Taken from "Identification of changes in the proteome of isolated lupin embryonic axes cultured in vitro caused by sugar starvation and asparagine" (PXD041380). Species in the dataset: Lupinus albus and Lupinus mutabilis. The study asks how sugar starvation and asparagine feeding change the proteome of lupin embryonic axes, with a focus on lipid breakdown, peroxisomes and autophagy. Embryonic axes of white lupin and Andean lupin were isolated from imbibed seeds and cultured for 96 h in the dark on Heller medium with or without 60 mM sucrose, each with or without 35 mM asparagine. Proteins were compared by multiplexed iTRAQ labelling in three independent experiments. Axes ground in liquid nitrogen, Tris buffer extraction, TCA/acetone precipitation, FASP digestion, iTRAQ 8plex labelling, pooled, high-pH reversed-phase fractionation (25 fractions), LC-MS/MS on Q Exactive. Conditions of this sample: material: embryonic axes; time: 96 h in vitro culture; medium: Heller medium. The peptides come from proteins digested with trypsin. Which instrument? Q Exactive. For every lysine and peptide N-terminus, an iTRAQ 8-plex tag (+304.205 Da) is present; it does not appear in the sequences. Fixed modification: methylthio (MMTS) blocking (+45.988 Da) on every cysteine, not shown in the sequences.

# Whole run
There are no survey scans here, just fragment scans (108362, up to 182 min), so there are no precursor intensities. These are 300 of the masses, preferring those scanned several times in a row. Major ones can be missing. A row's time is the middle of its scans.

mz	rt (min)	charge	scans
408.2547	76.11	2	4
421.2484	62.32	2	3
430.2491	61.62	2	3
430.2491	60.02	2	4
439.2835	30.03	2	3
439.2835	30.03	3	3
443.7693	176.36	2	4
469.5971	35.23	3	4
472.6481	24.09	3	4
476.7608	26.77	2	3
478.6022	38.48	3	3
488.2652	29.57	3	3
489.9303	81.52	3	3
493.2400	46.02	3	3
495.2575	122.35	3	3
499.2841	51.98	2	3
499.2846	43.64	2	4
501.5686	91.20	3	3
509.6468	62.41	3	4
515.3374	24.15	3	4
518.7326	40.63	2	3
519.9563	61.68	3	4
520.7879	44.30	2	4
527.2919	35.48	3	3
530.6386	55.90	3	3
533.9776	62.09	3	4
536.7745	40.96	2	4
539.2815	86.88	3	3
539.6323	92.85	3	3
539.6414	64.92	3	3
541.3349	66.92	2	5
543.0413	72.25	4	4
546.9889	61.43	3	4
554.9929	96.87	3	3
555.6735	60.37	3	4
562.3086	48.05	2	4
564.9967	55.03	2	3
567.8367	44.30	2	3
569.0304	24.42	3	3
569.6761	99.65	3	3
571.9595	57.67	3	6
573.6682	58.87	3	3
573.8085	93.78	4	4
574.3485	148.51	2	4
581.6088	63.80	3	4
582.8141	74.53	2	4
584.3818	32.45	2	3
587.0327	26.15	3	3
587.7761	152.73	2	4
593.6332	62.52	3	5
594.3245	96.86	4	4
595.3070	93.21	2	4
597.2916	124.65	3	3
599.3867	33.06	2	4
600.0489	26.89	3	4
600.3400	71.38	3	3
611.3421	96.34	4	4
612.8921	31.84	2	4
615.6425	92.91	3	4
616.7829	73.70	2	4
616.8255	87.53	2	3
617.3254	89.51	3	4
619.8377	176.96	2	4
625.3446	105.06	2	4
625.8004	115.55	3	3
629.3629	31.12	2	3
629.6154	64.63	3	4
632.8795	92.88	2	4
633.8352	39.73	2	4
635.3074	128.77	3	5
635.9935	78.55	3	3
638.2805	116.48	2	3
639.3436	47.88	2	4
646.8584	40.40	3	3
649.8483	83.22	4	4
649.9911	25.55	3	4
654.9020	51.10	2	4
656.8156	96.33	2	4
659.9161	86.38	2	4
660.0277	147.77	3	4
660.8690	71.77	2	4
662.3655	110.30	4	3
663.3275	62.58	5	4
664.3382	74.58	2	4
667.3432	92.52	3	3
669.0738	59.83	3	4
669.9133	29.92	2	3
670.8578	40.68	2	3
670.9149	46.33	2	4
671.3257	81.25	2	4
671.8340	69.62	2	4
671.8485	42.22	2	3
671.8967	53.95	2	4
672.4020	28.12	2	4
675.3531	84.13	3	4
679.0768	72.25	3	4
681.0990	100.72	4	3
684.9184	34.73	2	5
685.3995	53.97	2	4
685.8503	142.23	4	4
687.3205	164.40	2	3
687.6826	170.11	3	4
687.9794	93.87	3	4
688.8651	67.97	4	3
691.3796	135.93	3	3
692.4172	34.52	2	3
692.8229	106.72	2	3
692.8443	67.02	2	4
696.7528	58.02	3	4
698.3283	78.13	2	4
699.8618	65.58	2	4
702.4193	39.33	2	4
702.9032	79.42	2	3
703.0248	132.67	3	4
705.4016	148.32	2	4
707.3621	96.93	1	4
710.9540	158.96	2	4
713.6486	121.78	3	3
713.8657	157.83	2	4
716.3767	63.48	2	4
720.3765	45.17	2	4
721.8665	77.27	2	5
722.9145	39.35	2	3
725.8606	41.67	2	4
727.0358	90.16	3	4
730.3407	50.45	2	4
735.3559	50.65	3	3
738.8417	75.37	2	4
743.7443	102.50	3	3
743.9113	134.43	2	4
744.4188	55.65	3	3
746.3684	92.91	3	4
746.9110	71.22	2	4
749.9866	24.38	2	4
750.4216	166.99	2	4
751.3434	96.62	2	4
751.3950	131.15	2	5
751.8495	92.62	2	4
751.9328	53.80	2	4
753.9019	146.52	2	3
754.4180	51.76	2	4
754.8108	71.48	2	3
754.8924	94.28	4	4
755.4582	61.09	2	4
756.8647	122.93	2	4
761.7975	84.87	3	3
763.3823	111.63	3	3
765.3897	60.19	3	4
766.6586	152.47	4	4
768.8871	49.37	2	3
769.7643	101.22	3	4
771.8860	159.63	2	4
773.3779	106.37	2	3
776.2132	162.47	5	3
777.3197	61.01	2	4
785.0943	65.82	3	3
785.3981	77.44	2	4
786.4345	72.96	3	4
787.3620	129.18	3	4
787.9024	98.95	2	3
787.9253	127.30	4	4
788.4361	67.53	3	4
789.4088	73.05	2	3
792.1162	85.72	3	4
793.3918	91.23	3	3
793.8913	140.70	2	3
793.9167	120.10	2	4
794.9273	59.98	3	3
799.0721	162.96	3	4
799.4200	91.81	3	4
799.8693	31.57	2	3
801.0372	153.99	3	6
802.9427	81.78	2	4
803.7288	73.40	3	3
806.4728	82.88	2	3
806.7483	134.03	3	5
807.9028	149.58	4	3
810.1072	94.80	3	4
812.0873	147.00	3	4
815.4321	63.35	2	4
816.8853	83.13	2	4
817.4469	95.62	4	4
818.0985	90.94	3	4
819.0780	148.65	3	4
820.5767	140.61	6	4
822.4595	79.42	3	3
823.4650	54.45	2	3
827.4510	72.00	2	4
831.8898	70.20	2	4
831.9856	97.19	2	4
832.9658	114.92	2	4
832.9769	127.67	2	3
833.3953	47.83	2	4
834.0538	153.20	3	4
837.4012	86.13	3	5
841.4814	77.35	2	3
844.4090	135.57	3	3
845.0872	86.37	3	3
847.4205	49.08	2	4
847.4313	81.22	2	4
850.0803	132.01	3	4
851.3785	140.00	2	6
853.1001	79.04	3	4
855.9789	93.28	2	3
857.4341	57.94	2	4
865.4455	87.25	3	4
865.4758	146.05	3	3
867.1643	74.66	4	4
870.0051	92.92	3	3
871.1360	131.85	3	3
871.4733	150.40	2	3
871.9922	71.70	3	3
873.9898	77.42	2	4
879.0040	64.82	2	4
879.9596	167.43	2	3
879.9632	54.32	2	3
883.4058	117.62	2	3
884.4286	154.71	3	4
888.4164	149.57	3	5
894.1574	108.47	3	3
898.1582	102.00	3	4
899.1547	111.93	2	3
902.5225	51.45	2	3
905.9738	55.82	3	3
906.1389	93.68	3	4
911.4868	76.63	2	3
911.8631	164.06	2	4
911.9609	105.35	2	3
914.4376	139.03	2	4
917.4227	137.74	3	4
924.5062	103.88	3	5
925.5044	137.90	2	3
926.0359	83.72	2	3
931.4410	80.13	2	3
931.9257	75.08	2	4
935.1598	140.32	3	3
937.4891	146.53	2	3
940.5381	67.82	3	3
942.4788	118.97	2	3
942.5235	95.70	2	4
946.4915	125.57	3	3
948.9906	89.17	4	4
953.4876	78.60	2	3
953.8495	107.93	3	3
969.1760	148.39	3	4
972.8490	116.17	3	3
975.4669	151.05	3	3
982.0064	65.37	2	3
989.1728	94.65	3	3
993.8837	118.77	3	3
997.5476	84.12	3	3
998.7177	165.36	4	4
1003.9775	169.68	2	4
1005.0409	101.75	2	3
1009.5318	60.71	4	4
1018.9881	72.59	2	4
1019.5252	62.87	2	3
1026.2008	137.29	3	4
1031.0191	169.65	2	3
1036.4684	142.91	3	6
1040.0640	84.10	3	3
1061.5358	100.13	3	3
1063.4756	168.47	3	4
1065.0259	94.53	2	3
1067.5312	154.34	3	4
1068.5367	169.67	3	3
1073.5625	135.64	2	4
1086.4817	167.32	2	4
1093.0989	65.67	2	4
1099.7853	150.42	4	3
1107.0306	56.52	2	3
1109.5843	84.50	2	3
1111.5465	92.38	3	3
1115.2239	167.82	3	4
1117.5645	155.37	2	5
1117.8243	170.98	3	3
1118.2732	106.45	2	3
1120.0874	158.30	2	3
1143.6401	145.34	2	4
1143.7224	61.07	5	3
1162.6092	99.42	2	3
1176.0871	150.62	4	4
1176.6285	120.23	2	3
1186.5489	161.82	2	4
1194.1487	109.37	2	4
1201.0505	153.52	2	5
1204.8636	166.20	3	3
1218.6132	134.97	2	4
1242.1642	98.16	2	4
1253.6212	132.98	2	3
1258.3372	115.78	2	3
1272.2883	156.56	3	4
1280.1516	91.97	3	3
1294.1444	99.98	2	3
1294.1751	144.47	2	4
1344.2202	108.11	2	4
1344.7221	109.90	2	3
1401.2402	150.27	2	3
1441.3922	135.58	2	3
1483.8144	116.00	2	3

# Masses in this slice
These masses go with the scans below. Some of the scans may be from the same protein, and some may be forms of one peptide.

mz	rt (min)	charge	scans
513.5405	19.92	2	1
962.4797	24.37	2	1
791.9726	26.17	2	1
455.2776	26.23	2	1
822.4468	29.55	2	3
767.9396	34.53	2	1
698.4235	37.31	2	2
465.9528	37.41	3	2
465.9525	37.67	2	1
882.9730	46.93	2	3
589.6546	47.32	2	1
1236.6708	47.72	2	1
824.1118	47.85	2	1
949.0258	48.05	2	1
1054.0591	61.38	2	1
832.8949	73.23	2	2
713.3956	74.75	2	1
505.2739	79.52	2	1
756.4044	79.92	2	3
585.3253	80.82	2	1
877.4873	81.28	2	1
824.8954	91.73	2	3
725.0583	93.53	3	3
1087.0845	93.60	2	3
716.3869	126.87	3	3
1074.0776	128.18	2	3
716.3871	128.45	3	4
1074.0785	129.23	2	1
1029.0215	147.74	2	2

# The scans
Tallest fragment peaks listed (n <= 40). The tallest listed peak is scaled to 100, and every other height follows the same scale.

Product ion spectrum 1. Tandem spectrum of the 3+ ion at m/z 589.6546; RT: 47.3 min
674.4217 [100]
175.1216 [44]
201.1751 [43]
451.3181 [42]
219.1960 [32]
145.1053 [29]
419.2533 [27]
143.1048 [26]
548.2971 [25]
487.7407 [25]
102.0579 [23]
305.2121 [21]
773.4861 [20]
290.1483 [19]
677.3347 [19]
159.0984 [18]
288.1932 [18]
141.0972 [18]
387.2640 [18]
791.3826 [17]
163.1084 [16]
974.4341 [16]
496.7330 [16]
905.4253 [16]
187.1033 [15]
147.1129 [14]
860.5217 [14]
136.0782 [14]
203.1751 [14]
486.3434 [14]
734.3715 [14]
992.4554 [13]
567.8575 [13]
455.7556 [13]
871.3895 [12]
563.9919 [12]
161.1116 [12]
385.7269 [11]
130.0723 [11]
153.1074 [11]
Interpretation: NEEGGNSVSTVVLR as its M+2 isotope, high, 99%
Peaks accounted for: 175.1216 (y1+); 387.2640 (y3+); 486.3434 (y4+); 674.4217 (y6+); 773.4861 (y7+); 860.5217 (y8+); 419.2533 (b1+); 548.2971 (b2+); 677.3347 (b3+); 734.3715 (b4+); 791.3826 (b5+); 905.4253 (b6+); 992.4554 (b7+); 974.4341 (b7-H2O+); 305.2121 (intact tag)

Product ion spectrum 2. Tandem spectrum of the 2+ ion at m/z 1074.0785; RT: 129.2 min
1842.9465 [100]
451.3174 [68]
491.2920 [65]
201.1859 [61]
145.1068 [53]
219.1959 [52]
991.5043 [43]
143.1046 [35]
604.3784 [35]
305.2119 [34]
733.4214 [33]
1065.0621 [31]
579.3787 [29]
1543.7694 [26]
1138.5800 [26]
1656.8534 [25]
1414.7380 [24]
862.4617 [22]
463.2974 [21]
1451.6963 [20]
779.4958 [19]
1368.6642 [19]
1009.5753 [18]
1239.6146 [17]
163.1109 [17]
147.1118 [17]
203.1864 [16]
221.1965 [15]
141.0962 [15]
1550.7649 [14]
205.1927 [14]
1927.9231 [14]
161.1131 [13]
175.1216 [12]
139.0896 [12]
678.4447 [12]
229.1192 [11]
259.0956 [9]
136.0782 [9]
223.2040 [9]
Interpretation: WLEEEFTETVQK, high, 99%
Peaks accounted for: 451.3174 (y1+); 579.3787 (y2+); 678.4447 (y3+); 779.4958 (y4+); 1009.5753 (y6+); 1414.7380 (y9+); 1543.7694 (y10+); 1656.8534 (y11+); 491.2920 (b1+); 604.3784 (b2+); 733.4214 (b3+); 862.4617 (b4+); 991.5043 (b5+); 1138.5800 (b6+); 1239.6146 (b7+); 1368.6642 (b8+); 1451.6963 (b9-H2O+); 1550.7649 (b10-H2O+); 463.2974 (a1+); 1065.0621 (precursor-H2O++); 305.2119 (intact tag)

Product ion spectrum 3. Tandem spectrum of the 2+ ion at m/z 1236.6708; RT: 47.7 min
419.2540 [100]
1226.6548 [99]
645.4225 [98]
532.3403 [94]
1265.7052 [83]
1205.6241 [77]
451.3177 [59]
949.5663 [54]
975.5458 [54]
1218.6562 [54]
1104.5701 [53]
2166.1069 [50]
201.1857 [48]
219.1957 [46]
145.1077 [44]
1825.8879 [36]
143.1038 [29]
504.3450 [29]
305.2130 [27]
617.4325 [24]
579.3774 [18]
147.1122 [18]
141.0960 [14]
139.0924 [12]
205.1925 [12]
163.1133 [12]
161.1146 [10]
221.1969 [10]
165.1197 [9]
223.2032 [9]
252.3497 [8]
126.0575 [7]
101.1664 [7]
Interpretation: NLISQDETPTASTTQQK as its M+2 isotope, high, 99%
Peaks accounted for: 451.3177 (y1+); 579.3774 (y2+); 1265.7052 (y9+); 1825.8879 (y14+); 419.2540 (b1+); 532.3403 (b2+); 645.4225 (b3+); 975.5458 (b6+); 1104.5701 (b7+); 1205.6241 (b8+); 504.3450 (a2+); 617.4325 (a3+); 1226.6548 (precursor-H2O++); 305.2130 (intact tag)

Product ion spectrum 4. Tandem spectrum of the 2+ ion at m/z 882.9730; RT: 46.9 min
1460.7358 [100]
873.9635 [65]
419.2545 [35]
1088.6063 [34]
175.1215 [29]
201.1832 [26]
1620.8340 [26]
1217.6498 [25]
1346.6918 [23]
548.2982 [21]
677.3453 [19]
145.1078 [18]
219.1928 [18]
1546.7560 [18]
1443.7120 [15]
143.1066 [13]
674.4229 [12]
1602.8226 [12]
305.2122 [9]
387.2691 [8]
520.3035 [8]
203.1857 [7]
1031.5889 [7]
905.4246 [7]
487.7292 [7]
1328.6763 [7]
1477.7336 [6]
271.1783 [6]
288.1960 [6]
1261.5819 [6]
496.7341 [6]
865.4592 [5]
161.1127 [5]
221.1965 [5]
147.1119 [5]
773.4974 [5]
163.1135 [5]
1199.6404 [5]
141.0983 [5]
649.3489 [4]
Interpretation: NEEGGNSVSTVVLR, high, 99%
Peaks accounted for: 175.1215 (y1+); 387.2691 (y3+); 674.4229 (y6+); 773.4974 (y7+); 1031.5889 (y10+); 1088.6063 (y11+); 1217.6498 (y12+); 1346.6918 (y13+); 419.2545 (b1+); 548.2982 (b2+); 677.3453 (b3+); 905.4246 (b6+); 1477.7336 (b12+); 271.1783 (y2-NH3+); 1199.6404 (y12-H2O+); 1328.6763 (y13-H2O+); 1261.5819 (b10-H2O+); 1460.7358 (b12-NH3+); 520.3035 (a2+); 649.3489 (a3+); 873.9635 (precursor-H2O++); 305.2122 (intact tag)

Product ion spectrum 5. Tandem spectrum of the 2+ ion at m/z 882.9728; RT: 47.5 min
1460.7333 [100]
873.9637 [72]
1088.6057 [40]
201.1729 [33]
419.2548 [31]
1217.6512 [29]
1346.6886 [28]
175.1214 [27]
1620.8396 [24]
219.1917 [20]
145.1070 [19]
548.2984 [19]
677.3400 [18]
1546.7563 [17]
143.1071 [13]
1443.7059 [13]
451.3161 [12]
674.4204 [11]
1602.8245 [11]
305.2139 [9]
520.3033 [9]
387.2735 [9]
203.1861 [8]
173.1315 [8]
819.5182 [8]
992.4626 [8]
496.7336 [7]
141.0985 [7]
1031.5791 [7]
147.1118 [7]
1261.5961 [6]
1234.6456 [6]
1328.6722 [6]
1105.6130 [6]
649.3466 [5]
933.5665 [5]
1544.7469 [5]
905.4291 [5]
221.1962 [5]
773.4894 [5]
Same precursor as scan 4. Shared peaks include that scan's y1+, y3+, y6+, y7+, y10+, y11+, y12+ and y13+.
Interpretation: NEEGGNSVSTVVLR, high, 99%
Peaks accounted for: 175.1214 (y1+); 387.2735 (y3+); 674.4204 (y6+); 773.4894 (y7+); 1031.5791 (y10+); 1088.6057 (y11+); 1217.6512 (y12+); 1346.6886 (y13+); 419.2548 (b1+); 548.2984 (b2+); 677.3400 (b3+); 905.4291 (b6+); 992.4626 (b7+); 1328.6722 (y13-H2O+); 1261.5961 (b10-H2O+); 1460.7333 (b12-NH3+); 520.3033 (a2+); 649.3466 (a3+); 873.9637 (precursor-H2O++); 305.2139 (intact tag)

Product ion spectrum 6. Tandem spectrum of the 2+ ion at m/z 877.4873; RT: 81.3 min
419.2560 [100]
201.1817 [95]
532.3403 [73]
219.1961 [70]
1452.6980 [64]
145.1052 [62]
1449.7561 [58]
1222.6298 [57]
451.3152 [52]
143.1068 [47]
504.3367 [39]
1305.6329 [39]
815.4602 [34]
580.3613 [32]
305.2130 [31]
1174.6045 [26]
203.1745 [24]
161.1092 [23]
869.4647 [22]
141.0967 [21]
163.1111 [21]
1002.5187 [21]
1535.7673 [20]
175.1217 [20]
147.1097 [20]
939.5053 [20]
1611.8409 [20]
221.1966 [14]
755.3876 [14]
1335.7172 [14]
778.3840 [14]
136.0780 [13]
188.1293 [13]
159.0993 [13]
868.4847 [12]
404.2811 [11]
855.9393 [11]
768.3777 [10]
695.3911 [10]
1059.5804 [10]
Interpretation: NLPADLMDEK, high, 99%
Peaks accounted for: 451.3152 (y1+); 580.3613 (y2+); 695.3911 (y3+); 939.5053 (y5+); 1222.6298 (y8+); 1335.7172 (y9+); 419.2560 (b1+); 532.3403 (b2+); 815.4602 (b5+); 1059.5804 (b7+); 1174.6045 (b8+); 868.4847 (precursor-H2O++); 305.2130 (intact tag)

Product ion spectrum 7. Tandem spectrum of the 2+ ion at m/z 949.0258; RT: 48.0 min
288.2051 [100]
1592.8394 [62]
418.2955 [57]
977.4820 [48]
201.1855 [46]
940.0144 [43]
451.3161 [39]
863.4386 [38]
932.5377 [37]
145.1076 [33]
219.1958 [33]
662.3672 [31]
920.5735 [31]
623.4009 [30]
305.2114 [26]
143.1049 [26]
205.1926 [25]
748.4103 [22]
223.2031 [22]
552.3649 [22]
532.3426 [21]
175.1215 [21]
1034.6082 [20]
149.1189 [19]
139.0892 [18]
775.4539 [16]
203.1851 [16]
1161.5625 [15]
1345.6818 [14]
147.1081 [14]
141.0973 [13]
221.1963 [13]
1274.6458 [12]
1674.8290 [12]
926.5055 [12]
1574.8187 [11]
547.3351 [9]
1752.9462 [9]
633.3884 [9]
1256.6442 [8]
Interpretation: LNTDDNPSIATK, high, 99%
Peaks accounted for: 451.3161 (y1+); 552.3649 (y2+); 623.4009 (y3+); 920.5735 (y6+); 1034.6082 (y7+); 418.2955 (b1+); 532.3426 (b2+); 633.3884 (b3+); 748.4103 (b4+); 863.4386 (b5+); 977.4820 (b6+); 1161.5625 (b8+); 1274.6458 (b9+); 1345.6818 (b10+); 1256.6442 (b9-H2O+); 940.0144 (precursor-H2O++); 305.2114 (intact tag)

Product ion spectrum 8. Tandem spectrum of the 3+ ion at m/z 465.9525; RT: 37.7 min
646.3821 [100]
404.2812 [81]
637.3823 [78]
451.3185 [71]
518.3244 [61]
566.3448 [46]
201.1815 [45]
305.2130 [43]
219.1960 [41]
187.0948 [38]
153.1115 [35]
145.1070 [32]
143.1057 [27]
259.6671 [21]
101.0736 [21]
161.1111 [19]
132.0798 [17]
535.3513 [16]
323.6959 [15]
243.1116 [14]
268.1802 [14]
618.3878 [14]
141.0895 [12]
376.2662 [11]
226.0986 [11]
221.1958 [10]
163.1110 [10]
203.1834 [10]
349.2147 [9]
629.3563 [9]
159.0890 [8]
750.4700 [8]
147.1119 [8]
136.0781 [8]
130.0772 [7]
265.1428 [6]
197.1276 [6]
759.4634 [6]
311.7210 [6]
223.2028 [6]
Interpretation: VNQIADK, high, 99%
Peaks accounted for: 451.3185 (y1+); 566.3448 (y2+); 637.3823 (y3+); 750.4700 (y4+); 404.2812 (b1+); 518.3244 (b2+); 646.3821 (b3+); 759.4634 (b4+); 629.3563 (b3-NH3+); 618.3878 (a3+); 305.2130 (intact tag)

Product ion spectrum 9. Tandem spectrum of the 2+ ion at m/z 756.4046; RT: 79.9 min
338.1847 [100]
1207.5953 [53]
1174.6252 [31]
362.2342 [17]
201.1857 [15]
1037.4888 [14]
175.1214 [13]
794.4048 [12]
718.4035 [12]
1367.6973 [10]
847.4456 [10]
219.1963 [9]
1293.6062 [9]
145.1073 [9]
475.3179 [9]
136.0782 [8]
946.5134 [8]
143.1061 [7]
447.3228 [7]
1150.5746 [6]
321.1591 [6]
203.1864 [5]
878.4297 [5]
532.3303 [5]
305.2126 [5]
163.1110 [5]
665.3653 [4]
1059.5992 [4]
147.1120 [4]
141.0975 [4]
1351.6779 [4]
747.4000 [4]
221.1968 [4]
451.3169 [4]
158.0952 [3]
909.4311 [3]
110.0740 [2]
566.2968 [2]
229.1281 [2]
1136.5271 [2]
Interpretation: GLGADEVLDYR, high, 99%
Peaks accounted for: 175.1214 (y1+); 338.1847 (y2+); 566.2968 (y4+); 665.3653 (y5+); 794.4048 (y6+); 909.4311 (y7+); 1037.4888 (y9+); 1150.5746 (y10+); 362.2342 (b1+); 475.3179 (b2+); 718.4035 (b5+); 847.4456 (b6+); 946.5134 (b7+); 1059.5992 (b8+); 1174.6252 (b9+); 321.1591 (y2-NH3+); 447.3228 (a2+); 747.4000 (precursor-H2O++); 136.0782 (immonium Y); 305.2126 (intact tag)

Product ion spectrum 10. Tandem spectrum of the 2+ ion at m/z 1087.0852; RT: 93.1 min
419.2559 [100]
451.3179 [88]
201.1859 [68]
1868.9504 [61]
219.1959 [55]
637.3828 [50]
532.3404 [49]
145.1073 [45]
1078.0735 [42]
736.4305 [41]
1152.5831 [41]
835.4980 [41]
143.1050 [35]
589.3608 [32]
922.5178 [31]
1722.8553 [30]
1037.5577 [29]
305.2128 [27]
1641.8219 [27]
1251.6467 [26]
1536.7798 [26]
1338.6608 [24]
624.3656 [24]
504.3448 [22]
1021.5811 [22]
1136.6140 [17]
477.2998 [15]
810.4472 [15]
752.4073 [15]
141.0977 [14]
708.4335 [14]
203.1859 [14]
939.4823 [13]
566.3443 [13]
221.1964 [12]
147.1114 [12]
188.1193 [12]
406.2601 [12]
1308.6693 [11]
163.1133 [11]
Interpretation: NIGFVSDDVGLDADK, medium, 75% / something unlisted, very low, 25%
Peaks accounted for: 451.3179 (y1+); 566.3443 (y2+); 637.3828 (y3+); 752.4073 (y4+); 1021.5811 (y7+); 1136.6140 (y8+); 1338.6608 (y10+); 1641.8219 (y13+); 419.2559 (b1+); 532.3404 (b2+); 589.3608 (b3+); 736.4305 (b4+); 835.4980 (b5+); 922.5178 (b6+); 1037.5577 (b7+); 1152.5831 (b8+); 1251.6467 (b9+); 1308.6693 (b10+); 1536.7798 (b12+); 1722.8553 (b14+); 504.3448 (a2+); 708.4335 (a4+); 1078.0735 (precursor-H2O++); 305.2128 (intact tag)

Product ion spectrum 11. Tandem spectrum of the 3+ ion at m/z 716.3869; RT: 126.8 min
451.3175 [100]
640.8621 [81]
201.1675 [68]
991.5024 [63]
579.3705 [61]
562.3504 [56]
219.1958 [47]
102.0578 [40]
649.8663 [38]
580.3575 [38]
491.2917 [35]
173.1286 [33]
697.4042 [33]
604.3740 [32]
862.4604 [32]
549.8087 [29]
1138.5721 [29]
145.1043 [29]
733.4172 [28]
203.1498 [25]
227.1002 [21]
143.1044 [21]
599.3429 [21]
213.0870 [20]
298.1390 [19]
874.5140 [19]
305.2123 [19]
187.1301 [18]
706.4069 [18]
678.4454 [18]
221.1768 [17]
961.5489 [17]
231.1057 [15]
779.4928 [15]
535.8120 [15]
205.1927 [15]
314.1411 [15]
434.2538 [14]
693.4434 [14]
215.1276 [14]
Same neutral mass as scan 2, at another charge, but 2 min earlier. The peaks in common include scan 2's b3+, b4+, b5+, b6+, y1+, y2+, y3+ and y4+.
Interpretation: WLEEEFTETVQK, high, 99%
Peaks accounted for: 451.3175 (y1+); 579.3705 (y2+); 678.4454 (y3+); 779.4928 (y4+); 491.2917 (b1+); 604.3740 (b2+); 733.4172 (b3+); 862.4604 (b4+); 991.5024 (b5+); 1138.5721 (b6+); 562.3504 (y2-NH3+); 305.2123 (intact tag)

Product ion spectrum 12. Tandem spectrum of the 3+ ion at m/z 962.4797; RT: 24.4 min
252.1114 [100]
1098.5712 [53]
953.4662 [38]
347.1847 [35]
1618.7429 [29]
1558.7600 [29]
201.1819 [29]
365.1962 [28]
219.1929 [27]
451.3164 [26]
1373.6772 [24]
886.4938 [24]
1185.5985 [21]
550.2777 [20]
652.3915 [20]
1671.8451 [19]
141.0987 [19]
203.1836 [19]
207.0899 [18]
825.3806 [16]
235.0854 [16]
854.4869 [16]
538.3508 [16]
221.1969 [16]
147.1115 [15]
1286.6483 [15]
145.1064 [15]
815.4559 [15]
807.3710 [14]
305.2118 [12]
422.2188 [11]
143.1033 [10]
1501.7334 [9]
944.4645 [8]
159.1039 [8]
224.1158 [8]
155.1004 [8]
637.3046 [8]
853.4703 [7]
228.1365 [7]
Interpretation: no peptide assigned

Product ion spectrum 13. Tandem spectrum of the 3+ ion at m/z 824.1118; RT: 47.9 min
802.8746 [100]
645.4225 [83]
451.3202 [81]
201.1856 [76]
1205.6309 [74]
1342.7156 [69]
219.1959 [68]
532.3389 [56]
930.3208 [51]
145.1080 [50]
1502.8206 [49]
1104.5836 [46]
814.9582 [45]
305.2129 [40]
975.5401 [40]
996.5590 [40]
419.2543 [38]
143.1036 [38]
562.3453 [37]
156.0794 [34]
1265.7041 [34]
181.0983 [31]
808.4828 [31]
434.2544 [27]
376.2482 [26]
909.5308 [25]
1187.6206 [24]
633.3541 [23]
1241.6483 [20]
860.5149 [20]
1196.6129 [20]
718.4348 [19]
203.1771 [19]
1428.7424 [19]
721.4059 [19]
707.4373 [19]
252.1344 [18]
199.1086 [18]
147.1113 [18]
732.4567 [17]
Interpretation: NLISQDETPTASTTQQK, high, 99%
Peaks accounted for: 451.3202 (y1+); 707.4373 (y3+); 808.4828 (y4+); 909.5308 (y5+); 996.5590 (y6+); 1265.7041 (y9+); 633.3541 (y9++); 419.2543 (b1+); 532.3389 (b2+); 645.4225 (b3+); 732.4567 (b4+); 860.5149 (b5+); 975.5401 (b6+); 1104.5836 (b7+); 1205.6309 (b8+); 562.3453 (y2-NH3+); 1187.6206 (b8-H2O+); 181.0983 (int(TP-H2O)); 199.1086 (int(TP)); 305.2129 (intact tag)

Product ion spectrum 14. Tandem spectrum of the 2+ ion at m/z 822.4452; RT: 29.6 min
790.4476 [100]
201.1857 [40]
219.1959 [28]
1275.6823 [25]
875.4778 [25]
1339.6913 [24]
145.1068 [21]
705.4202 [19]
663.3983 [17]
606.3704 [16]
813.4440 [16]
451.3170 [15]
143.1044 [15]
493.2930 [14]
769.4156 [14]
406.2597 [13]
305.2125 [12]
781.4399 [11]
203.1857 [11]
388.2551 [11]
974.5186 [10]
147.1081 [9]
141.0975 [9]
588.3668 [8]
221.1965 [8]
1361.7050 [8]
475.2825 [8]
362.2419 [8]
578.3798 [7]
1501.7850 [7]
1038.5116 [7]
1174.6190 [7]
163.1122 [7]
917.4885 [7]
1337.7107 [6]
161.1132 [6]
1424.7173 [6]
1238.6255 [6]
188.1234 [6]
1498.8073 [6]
Interpretation: TSLGPN(+0.98)GM(+15.99)NK, high, 99%
Peaks accounted for: 451.3170 (y1+); 769.4156 (y4+); 1038.5116 (y7+); 1238.6255 (y9+); 406.2597 (b1+); 493.2930 (b2+); 606.3704 (b3+); 663.3983 (b4+); 875.4778 (b6+); 705.4202 (y4-CH4SO+); 974.5186 (y7-CH4SO+); 475.2825 (b2-H2O+); 588.3668 (b3-H2O+); 578.3798 (a3+); 790.4476 (precursor-CH4SO++); 813.4440 (precursor-H2O++); 305.2125 (intact tag)

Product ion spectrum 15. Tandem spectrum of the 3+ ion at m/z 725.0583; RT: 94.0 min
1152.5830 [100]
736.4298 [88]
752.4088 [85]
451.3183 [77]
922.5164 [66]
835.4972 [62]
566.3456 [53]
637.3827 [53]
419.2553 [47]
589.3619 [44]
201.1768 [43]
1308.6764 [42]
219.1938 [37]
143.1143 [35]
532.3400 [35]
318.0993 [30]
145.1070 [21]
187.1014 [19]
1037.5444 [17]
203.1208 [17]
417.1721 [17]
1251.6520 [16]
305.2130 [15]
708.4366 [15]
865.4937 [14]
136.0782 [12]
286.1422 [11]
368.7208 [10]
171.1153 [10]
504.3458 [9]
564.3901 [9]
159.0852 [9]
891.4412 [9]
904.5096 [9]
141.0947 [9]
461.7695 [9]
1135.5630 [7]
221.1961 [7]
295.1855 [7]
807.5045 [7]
Interpretation: NIGFVSDDVGLDADK, medium, 75% / something unlisted, very low, 25%
Peaks accounted for: 451.3183 (y1+); 566.3456 (y2+); 637.3827 (y3+); 752.4088 (y4+); 865.4937 (y5+); 419.2553 (b1+); 532.3400 (b2+); 589.3619 (b3+); 736.4298 (b4+); 835.4972 (b5+); 1152.5830 (b8+); 1251.6520 (b9+); 1308.6764 (b10+); 1135.5630 (b8-NH3+); 504.3458 (a2+); 708.4366 (a4+); 807.5045 (a5+); 286.1422 (int(GLD)); 305.2130 (intact tag)

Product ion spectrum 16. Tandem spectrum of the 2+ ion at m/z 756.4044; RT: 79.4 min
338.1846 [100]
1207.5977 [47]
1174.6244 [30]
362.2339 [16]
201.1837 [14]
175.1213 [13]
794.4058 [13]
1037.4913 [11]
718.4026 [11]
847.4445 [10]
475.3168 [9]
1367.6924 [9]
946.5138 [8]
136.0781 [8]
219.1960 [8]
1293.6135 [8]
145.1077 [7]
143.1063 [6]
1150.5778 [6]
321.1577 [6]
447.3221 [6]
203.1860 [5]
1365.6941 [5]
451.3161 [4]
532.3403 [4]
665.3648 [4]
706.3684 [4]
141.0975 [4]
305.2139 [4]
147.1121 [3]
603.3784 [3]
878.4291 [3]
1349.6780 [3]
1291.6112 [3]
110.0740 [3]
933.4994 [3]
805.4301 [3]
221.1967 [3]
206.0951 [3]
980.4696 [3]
Same precursor as scan 9. The peaks in common include that scan's b7+, b9+, y1+, y2+, y5+, y6+, y9+ and y10+.
Interpretation: GLGADEVLDYR, high, 99%
Peaks accounted for: 175.1213 (y1+); 338.1846 (y2+); 665.3648 (y5+); 794.4058 (y6+); 980.4696 (y8+); 1037.4913 (y9+); 1150.5778 (y10+); 362.2339 (b1+); 475.3168 (b2+); 532.3403 (b3+); 603.3784 (b4+); 718.4026 (b5+); 847.4445 (b6+); 946.5138 (b7+); 1174.6244 (b9+); 321.1577 (y2-NH3+); 447.3221 (a2+); 136.0781 (immonium Y); 305.2139 (intact tag)

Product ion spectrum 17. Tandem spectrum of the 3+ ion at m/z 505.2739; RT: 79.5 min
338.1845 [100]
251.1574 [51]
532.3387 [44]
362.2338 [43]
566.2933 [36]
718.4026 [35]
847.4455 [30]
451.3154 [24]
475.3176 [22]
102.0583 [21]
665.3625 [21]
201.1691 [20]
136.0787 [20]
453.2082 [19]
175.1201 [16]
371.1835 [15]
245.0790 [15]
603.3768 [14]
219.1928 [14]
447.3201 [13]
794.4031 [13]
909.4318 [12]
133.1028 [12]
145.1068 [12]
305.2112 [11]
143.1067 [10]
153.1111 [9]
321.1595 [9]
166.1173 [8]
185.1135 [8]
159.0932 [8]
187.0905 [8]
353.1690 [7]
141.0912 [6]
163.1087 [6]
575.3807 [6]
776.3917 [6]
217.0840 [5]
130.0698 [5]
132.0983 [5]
Interpretation: GLGADEVLDYR as its M+2 isotope, high, 99%
Peaks accounted for: 175.1201 (y1+); 338.1845 (y2+); 453.2082 (y3+); 566.2933 (y4+); 665.3625 (y5+); 794.4031 (y6+); 909.4318 (y7+); 362.2338 (b1+); 475.3176 (b2+); 532.3387 (b3+); 603.3768 (b4+); 718.4026 (b5+); 847.4455 (b6+); 321.1595 (y2-NH3+); 776.3917 (y6-H2O+); 447.3201 (a2+); 575.3807 (a4+); 217.0840 (int(DE-CO)); 245.0790 (int(DE)); 305.2112 (intact tag)

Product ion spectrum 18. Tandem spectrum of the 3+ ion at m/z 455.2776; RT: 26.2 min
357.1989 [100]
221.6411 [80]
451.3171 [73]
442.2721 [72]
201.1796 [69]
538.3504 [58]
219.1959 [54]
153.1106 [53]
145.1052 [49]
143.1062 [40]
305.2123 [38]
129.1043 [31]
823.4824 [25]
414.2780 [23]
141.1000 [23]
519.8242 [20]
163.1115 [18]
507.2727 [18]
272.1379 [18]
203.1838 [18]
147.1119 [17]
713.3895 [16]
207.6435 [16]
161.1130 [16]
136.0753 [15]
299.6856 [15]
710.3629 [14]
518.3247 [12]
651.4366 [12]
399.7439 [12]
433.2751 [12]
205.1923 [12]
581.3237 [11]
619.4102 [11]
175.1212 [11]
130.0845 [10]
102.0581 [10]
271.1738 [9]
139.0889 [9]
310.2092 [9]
Interpretation: HVGDISK, high, 99%
Peaks accounted for: 451.3171 (y1+); 538.3504 (y2+); 651.4366 (y3+); 823.4824 (y5+); 442.2721 (b1+); 221.6411 (b1++); 271.1738 (b2++); 299.6856 (b3++); 713.3895 (b4+); 357.1989 (b4++); 414.2780 (a1+); 305.2123 (intact tag)

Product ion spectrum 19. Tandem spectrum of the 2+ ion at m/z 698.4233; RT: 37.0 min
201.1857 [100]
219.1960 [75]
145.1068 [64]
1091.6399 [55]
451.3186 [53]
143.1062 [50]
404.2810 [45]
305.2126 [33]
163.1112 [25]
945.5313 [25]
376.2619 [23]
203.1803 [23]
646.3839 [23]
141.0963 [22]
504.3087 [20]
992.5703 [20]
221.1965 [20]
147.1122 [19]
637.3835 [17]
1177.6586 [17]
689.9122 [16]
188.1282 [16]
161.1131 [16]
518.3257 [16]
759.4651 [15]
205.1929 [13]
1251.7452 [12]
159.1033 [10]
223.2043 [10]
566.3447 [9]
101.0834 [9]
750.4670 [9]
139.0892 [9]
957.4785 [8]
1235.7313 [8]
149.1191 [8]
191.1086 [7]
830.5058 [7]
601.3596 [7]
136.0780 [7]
Same neutral mass as scan 8, at another charge. Shared peaks include scan 8's b1+, b2+, b3+, b4+, y1+, y2+, y3+ and y4+.
Interpretation: VNQIADK, high, 98%
Peaks accounted for: 451.3186 (y1+); 566.3447 (y2+); 637.3835 (y3+); 750.4670 (y4+); 992.5703 (y6+); 404.2810 (b1+); 518.3257 (b2+); 646.3839 (b3+); 759.4651 (b4+); 830.5058 (b5+); 945.5313 (b6+); 689.9122 (precursor-NH3++); 305.2126 (intact tag)

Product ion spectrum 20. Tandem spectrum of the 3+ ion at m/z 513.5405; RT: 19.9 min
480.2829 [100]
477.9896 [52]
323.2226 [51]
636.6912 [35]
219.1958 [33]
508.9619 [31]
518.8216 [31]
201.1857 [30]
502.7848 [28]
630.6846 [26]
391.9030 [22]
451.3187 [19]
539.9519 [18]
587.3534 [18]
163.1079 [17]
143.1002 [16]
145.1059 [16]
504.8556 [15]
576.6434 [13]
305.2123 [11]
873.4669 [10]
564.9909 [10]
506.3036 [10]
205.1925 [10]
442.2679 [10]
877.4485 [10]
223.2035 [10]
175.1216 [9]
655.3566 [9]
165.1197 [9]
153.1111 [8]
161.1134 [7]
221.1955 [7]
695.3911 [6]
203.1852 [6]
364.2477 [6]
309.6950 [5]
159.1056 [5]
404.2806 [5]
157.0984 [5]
Interpretation: no confident match

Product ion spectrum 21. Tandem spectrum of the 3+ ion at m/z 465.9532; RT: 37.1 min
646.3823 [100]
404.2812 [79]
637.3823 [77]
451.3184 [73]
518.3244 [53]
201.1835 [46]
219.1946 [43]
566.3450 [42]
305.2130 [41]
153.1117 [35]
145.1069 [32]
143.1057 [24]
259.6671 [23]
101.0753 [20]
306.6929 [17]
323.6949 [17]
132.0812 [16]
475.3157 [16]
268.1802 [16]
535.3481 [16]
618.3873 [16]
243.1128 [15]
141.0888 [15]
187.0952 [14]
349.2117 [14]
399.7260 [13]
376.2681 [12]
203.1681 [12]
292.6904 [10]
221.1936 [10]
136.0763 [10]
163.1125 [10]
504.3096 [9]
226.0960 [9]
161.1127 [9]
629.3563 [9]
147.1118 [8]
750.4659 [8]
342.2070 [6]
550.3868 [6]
Same precursor as scan 8. Recurring here: that scan's b1+, b2+, b3+, y1+, y2+, y3+ and y4+.
Interpretation: VNQIADK, high, 99%
Peaks accounted for: 451.3184 (y1+); 566.3450 (y2+); 637.3823 (y3+); 750.4659 (y4+); 404.2812 (b1+); 518.3244 (b2+); 646.3823 (b3+); 629.3563 (b3-NH3+); 618.3873 (a3+); 305.2130 (intact tag)

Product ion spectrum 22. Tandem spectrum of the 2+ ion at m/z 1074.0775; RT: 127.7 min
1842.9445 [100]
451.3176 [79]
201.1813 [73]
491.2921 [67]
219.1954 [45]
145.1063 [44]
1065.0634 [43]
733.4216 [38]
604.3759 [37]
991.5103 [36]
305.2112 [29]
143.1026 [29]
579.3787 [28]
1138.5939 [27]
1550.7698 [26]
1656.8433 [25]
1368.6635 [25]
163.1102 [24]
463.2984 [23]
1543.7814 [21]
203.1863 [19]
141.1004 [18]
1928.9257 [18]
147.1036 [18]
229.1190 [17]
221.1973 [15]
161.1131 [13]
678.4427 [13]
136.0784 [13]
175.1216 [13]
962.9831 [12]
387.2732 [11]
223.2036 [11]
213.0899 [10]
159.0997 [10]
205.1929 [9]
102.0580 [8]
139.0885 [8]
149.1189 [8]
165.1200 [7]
Same neutral mass as scan 11, at another charge. Shared peaks include scan 11's b1+, b2+, b3+, b5+, y1+, y2+ and y3+.
Interpretation: WLEEEFTETVQK, high, 99%
Peaks accounted for: 451.3176 (y1+); 579.3787 (y2+); 678.4427 (y3+); 1543.7814 (y10+); 1656.8433 (y11+); 491.2921 (b1+); 604.3759 (b2+); 733.4216 (b3+); 991.5103 (b5+); 1368.6635 (b8+); 1550.7698 (b10-H2O+); 463.2984 (a1+); 1065.0634 (precursor-H2O++); 305.2112 (intact tag)

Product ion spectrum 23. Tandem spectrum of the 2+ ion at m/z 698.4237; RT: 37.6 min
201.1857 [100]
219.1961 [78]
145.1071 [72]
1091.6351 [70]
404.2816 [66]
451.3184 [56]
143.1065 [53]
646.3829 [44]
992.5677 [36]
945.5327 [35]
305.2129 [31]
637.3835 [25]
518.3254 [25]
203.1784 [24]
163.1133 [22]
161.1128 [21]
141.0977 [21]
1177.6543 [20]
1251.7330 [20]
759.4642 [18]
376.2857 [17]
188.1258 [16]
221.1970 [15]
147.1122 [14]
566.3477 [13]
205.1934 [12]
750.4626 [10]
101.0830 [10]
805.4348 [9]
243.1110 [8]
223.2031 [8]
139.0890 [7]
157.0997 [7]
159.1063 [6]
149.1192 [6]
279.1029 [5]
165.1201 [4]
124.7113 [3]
The same precursor as scan 19. Recurring here: that scan's b3+, b4+, b6+, y1+, y2+, y3+, y4+ and y6+.
Interpretation: VNQIADK, high, 98%
Peaks accounted for: 451.3184 (y1+); 566.3477 (y2+); 637.3835 (y3+); 750.4626 (y4+); 992.5677 (y6+); 404.2816 (b1+); 518.3254 (b2+); 646.3829 (b3+); 759.4642 (b4+); 945.5327 (b6+); 376.2857 (a1+); 305.2129 (intact tag)

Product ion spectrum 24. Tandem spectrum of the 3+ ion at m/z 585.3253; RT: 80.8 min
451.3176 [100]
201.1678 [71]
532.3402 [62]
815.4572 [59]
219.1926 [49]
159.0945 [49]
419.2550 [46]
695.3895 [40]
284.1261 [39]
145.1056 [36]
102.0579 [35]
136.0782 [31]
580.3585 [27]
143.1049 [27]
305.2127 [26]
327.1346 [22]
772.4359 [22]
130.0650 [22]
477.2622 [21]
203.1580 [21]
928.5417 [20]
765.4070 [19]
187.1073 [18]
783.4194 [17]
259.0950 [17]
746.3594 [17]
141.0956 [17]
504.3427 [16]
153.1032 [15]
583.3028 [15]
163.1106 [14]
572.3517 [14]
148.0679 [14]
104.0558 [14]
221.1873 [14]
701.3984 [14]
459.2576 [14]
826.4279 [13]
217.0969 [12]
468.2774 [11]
Same neutral mass as scan 6, at another charge and at about the same time. Shared peaks include that scan's b1+, b2+, b5+, y1+, y2+ and y3+.
Interpretation: NLPADLMDEK, high, 99%
Peaks accounted for: 451.3176 (y1+); 580.3585 (y2+); 695.3895 (y3+); 826.4279 (y4+); 419.2550 (b1+); 532.3402 (b2+); 815.4572 (b5+); 928.5417 (b6+); 504.3427 (a2+); 284.1261 (int(PAD)); 305.2127 (intact tag)

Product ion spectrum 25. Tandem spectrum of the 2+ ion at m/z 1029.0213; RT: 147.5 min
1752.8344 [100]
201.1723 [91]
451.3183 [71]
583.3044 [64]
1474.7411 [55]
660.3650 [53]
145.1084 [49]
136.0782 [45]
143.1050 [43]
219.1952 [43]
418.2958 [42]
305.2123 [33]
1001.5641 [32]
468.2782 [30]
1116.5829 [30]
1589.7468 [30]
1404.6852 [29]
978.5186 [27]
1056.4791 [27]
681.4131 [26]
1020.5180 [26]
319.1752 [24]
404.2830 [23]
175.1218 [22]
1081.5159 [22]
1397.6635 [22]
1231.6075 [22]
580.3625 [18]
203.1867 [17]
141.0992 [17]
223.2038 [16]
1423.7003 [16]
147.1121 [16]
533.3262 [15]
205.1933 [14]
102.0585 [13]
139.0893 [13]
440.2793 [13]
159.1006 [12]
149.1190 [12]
Interpretation: YDATADDLIDVIEGSR, high, 99%
Peaks accounted for: 175.1218 (y1+); 319.1752 (y3+); 660.3650 (y6+); 1001.5641 (y9+); 1116.5829 (y10+); 1231.6075 (y11+); 1474.7411 (y14+); 1589.7468 (y15+); 468.2782 (b1+); 583.3044 (b2+); 1056.4791 (b7+); 1397.6635 (b10+); 440.2793 (a1+); 1020.5180 (precursor-NH3++); 136.0782 (immonium Y); 305.2123 (intact tag)

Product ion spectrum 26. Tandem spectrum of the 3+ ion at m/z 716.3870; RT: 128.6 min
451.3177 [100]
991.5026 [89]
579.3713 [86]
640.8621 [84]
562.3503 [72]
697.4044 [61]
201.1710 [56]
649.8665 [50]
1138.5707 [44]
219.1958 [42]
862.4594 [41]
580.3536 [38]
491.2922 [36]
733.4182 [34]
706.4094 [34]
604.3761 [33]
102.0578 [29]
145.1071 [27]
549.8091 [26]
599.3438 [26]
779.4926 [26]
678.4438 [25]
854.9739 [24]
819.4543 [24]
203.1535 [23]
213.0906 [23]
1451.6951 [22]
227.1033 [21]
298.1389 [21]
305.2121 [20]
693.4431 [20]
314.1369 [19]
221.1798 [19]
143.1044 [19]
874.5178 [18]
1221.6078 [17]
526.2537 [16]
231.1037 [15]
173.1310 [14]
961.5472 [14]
The same precursor as scan 11, but 2 min later. The peaks in common include scan 11's b3+, b4+, b5+, b6+, y1+, y2+, y3+ and y4+.
Interpretation: WLEEEFTETVQK, high, 99%
Peaks accounted for: 451.3177 (y1+); 579.3713 (y2+); 678.4438 (y3+); 779.4926 (y4+); 491.2922 (b1+); 604.3761 (b2+); 733.4182 (b3+); 862.4594 (b4+); 991.5026 (b5+); 1138.5707 (b6+); 562.3503 (y2-NH3+); 1221.6078 (b7-H2O+); 1451.6951 (b9-H2O+); 305.2121 (intact tag)

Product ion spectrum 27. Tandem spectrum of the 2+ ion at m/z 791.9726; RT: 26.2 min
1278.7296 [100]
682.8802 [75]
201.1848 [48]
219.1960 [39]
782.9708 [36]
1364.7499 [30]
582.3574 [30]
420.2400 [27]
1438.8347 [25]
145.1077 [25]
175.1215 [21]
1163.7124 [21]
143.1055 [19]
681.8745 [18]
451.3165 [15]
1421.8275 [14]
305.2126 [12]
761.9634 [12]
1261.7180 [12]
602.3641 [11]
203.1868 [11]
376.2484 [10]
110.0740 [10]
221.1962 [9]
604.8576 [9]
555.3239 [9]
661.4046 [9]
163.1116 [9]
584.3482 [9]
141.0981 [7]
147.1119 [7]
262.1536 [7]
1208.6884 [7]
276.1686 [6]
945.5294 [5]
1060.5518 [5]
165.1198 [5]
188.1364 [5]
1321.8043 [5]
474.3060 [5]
Interpretation: DKEQVISR, high, 99%
Peaks accounted for: 175.1215 (y1+); 262.1536 (y2+); 474.3060 (y4+); 602.3641 (y5+); 1163.7124 (y7+); 582.3574 (y7++); 420.2400 (b1+); 555.3239 (b4++); 1208.6884 (b5+); 604.8576 (b5++); 1321.8043 (b6+); 661.4046 (b6++); 584.3482 (y5-H2O+); 782.9708 (precursor-H2O++); 305.2126 (intact tag)

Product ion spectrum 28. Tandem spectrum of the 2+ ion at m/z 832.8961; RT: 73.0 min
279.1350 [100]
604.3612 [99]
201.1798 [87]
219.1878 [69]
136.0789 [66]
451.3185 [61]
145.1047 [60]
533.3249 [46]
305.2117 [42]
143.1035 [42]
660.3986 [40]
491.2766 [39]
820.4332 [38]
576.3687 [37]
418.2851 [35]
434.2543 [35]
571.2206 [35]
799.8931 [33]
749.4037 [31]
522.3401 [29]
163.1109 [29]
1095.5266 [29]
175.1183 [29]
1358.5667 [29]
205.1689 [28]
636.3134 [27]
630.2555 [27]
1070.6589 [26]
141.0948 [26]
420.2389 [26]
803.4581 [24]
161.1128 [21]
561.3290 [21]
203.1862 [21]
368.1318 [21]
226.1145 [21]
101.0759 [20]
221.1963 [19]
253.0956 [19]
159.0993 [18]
Interpretation: DSEIAM(+15.99)GAYQPY, high, 99%
Peaks accounted for: 279.1350 (y2+); 420.2389 (b1+); 636.3134 (b3+); 749.4037 (b4+); 820.4332 (b5+); 1095.5266 (b8+); 305.2117 (intact tag)

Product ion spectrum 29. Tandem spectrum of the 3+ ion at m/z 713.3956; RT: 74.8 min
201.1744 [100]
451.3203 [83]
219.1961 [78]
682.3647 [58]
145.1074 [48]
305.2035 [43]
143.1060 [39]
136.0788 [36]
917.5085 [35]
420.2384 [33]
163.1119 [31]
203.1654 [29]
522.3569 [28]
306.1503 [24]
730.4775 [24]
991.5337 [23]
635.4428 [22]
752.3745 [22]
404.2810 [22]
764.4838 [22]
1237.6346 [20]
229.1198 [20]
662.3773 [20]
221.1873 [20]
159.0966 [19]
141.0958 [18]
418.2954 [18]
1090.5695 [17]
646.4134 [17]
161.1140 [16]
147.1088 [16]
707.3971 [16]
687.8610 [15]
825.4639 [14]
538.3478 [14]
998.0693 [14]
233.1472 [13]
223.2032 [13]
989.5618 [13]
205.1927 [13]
Interpretation: TAANVN(+0.98)DVFHEIAK, fairly high, 95%
Peaks accounted for: 451.3203 (y1+); 522.3569 (y2+); 635.4428 (y3+); 764.4838 (y4+); 662.3773 (b4+); 1090.5695 (b8+); 1237.6346 (b9+); 687.8610 (b10++); 752.3745 (b11++); 707.3971 (precursor-H2O+++)

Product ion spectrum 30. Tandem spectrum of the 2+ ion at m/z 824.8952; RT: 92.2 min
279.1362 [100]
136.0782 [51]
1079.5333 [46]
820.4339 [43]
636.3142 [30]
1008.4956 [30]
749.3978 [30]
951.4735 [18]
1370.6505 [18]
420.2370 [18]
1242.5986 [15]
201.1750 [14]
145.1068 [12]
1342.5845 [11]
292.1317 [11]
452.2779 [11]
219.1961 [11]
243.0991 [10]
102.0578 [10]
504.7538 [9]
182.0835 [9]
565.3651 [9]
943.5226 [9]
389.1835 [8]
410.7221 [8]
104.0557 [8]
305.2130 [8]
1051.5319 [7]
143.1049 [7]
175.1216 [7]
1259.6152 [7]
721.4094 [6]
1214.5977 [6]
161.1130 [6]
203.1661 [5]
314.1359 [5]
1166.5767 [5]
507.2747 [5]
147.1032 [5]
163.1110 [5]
Relative to scan 28, this peptide measures about 16.00 Da lighter. Shared peaks include that scan's b1+, b3+, b4+, b5+ and y2+. Moved by the same mass: scan 28's b8+ to 1079.5333.
Interpretation: DSEIAMGAYQPY, high, 99%
Peaks accounted for: 182.0835 (y1+); 279.1362 (y2+); 420.2370 (b1+); 507.2747 (b2+); 636.3142 (b3+); 749.3978 (b4+); 820.4339 (b5+); 951.4735 (b6+); 1008.4956 (b7+); 1079.5333 (b8+); 1242.5986 (b9+); 1370.6505 (b10+); 389.1835 (y3-H2O+); 1051.5319 (a8+); 1214.5977 (a9+); 292.1317 (int(YQ)); 136.0782 (immonium Y); 305.2130 (intact tag)

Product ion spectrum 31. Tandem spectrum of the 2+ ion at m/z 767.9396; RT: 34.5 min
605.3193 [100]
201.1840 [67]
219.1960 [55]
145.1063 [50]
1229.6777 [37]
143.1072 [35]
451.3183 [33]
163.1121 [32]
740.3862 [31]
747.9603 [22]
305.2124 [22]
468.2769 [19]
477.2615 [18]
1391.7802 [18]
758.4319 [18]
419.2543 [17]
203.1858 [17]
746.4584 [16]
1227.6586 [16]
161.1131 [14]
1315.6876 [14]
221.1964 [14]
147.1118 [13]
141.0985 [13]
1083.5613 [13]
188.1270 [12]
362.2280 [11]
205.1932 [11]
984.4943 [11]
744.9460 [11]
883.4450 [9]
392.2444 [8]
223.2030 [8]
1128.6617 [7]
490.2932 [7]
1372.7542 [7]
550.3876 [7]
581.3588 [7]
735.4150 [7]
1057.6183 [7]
Interpretation: GDYTTAAVK as its M+1 isotope, medium, 70% / something unlisted, very low, 30%
Peaks accounted for: 451.3183 (y1+); 550.3876 (y2+); 1057.6183 (y7+); 477.2615 (b2+); 984.4943 (b7+); 1083.5613 (b8+); 758.4319 (precursor-H2O++); 305.2124 (intact tag)

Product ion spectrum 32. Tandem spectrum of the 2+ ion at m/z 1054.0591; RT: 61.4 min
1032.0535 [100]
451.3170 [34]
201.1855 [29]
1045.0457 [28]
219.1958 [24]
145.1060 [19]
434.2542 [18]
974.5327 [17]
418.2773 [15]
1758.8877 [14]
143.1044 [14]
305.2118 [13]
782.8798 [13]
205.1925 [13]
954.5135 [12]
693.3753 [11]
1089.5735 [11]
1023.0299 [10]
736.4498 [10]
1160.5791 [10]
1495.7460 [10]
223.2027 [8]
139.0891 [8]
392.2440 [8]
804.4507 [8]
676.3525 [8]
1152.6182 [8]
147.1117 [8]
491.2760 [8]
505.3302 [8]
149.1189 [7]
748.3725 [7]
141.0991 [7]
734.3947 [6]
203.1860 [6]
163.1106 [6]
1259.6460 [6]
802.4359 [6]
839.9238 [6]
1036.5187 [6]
Interpretation: unidentified

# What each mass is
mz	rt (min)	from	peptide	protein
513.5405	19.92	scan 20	not assigned	-
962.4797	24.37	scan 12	not assigned	-
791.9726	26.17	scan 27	DKEQVISR	CCT-theta (A0AAV1VR47)
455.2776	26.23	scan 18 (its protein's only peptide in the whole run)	HVGDISK	indole-3-acetaldehyde oxidase (A0A6A5LPA8) (rests on one peptide)
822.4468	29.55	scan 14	TSLGPN(+0.98)GM(+15.99)NK	CCT-theta (A0AAV1VR47)
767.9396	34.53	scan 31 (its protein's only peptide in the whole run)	GDYTTAAVK as its M+1 isotope (uncertain)	Uridine 5'-monophosphate synthase (A0A6A4QUL1), if the peptide is right (rests on one peptide)
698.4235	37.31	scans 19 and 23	VNQIADK	Phospholipase D (A0A6A5LWA3)
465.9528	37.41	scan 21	VNQIADK	Phospholipase D (A0A6A5LWA3)
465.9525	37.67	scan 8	VNQIADK	Phospholipase D (A0A6A5LWA3)
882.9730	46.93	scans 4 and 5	NEEGGNSVSTVVLR	CCT-theta (A0AAV1VR47)
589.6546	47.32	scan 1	NEEGGNSVSTVVLR as its M+2 isotope	CCT-theta (A0AAV1VR47)
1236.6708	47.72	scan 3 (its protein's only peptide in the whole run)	NLISQDETPTASTTQQK as its M+2 isotope	COP1-interacting protein 7 (A0AAV1VSD1) (rests on one peptide)
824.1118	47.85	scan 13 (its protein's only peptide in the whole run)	NLISQDETPTASTTQQK	COP1-interacting protein 7 (A0AAV1VSD1) (rests on one peptide)
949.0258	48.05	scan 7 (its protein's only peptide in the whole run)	LNTDDNPSIATK	Uncharacterized protein (A0A6A5M975) (rests on one peptide)
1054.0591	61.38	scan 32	not assigned	-
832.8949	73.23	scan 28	DSEIAM(+15.99)GAYQPY	Phospholipase D (A0A6A5LWA3)
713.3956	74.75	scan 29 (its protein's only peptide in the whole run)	TAANVN(+0.98)DVFHEIAK	Putative small GTPase superfamily, P-loop containing nucleoside triphosphate hydrolase (A0A6A4P3D8) (rests on one peptide)
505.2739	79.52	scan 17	GLGADEVLDYR as its M+2 isotope	Putative NADPH:quinone reductase (A0A6A4NWE7)
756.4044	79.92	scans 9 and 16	GLGADEVLDYR	Putative NADPH:quinone reductase (A0A6A4NWE7)
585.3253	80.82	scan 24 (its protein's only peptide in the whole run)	NLPADLMDEK	non-specific serine/threonine protein kinase (A0A6A4QLZ3) (rests on one peptide)
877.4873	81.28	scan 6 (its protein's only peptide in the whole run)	NLPADLMDEK	non-specific serine/threonine protein kinase (A0A6A4QLZ3) (rests on one peptide)
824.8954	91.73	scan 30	DSEIAMGAYQPY	Phospholipase D (A0A6A5LWA3)
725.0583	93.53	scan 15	NIGFVSDDVGLDADK (uncertain)	-
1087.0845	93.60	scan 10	NIGFVSDDVGLDADK (uncertain)	-
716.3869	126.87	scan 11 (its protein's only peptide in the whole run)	WLEEEFTETVQK	Malate dehydrogenase [NADP], chloroplastic (A0A6A5N588) (rests on one peptide)
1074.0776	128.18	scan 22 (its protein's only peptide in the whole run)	WLEEEFTETVQK	Malate dehydrogenase [NADP], chloroplastic (A0A6A5N588) (rests on one peptide)
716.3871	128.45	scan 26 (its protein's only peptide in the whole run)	WLEEEFTETVQK	Malate dehydrogenase [NADP], chloroplastic (A0A6A5N588) (rests on one peptide)
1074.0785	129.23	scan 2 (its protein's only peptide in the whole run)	WLEEEFTETVQK	Malate dehydrogenase [NADP], chloroplastic (A0A6A5N588) (rests on one peptide)
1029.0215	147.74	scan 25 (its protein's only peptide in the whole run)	YDATADDLIDVIEGSR	Putative GTP binding protein, second (A0A6A5MEV6) (rests on one peptide)

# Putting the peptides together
- Scans 1, 4, 5, 14 and 27: 3 peptides of CCT-theta (LLUT_LOCUS535, A0AAV1VR47, Lupinus luteus). These scans cover residues 45-54, 158-165 and 368-381 of its 546 residues.
- Scans 8, 19, 21, 23, 28 and 30: 2 peptides of Phospholipase D (Lalb_Chr25g0279411, A0A6A5LWA3, Lupinus albus). These scans cover residues 689-700 and 743-749 of its 810 residues.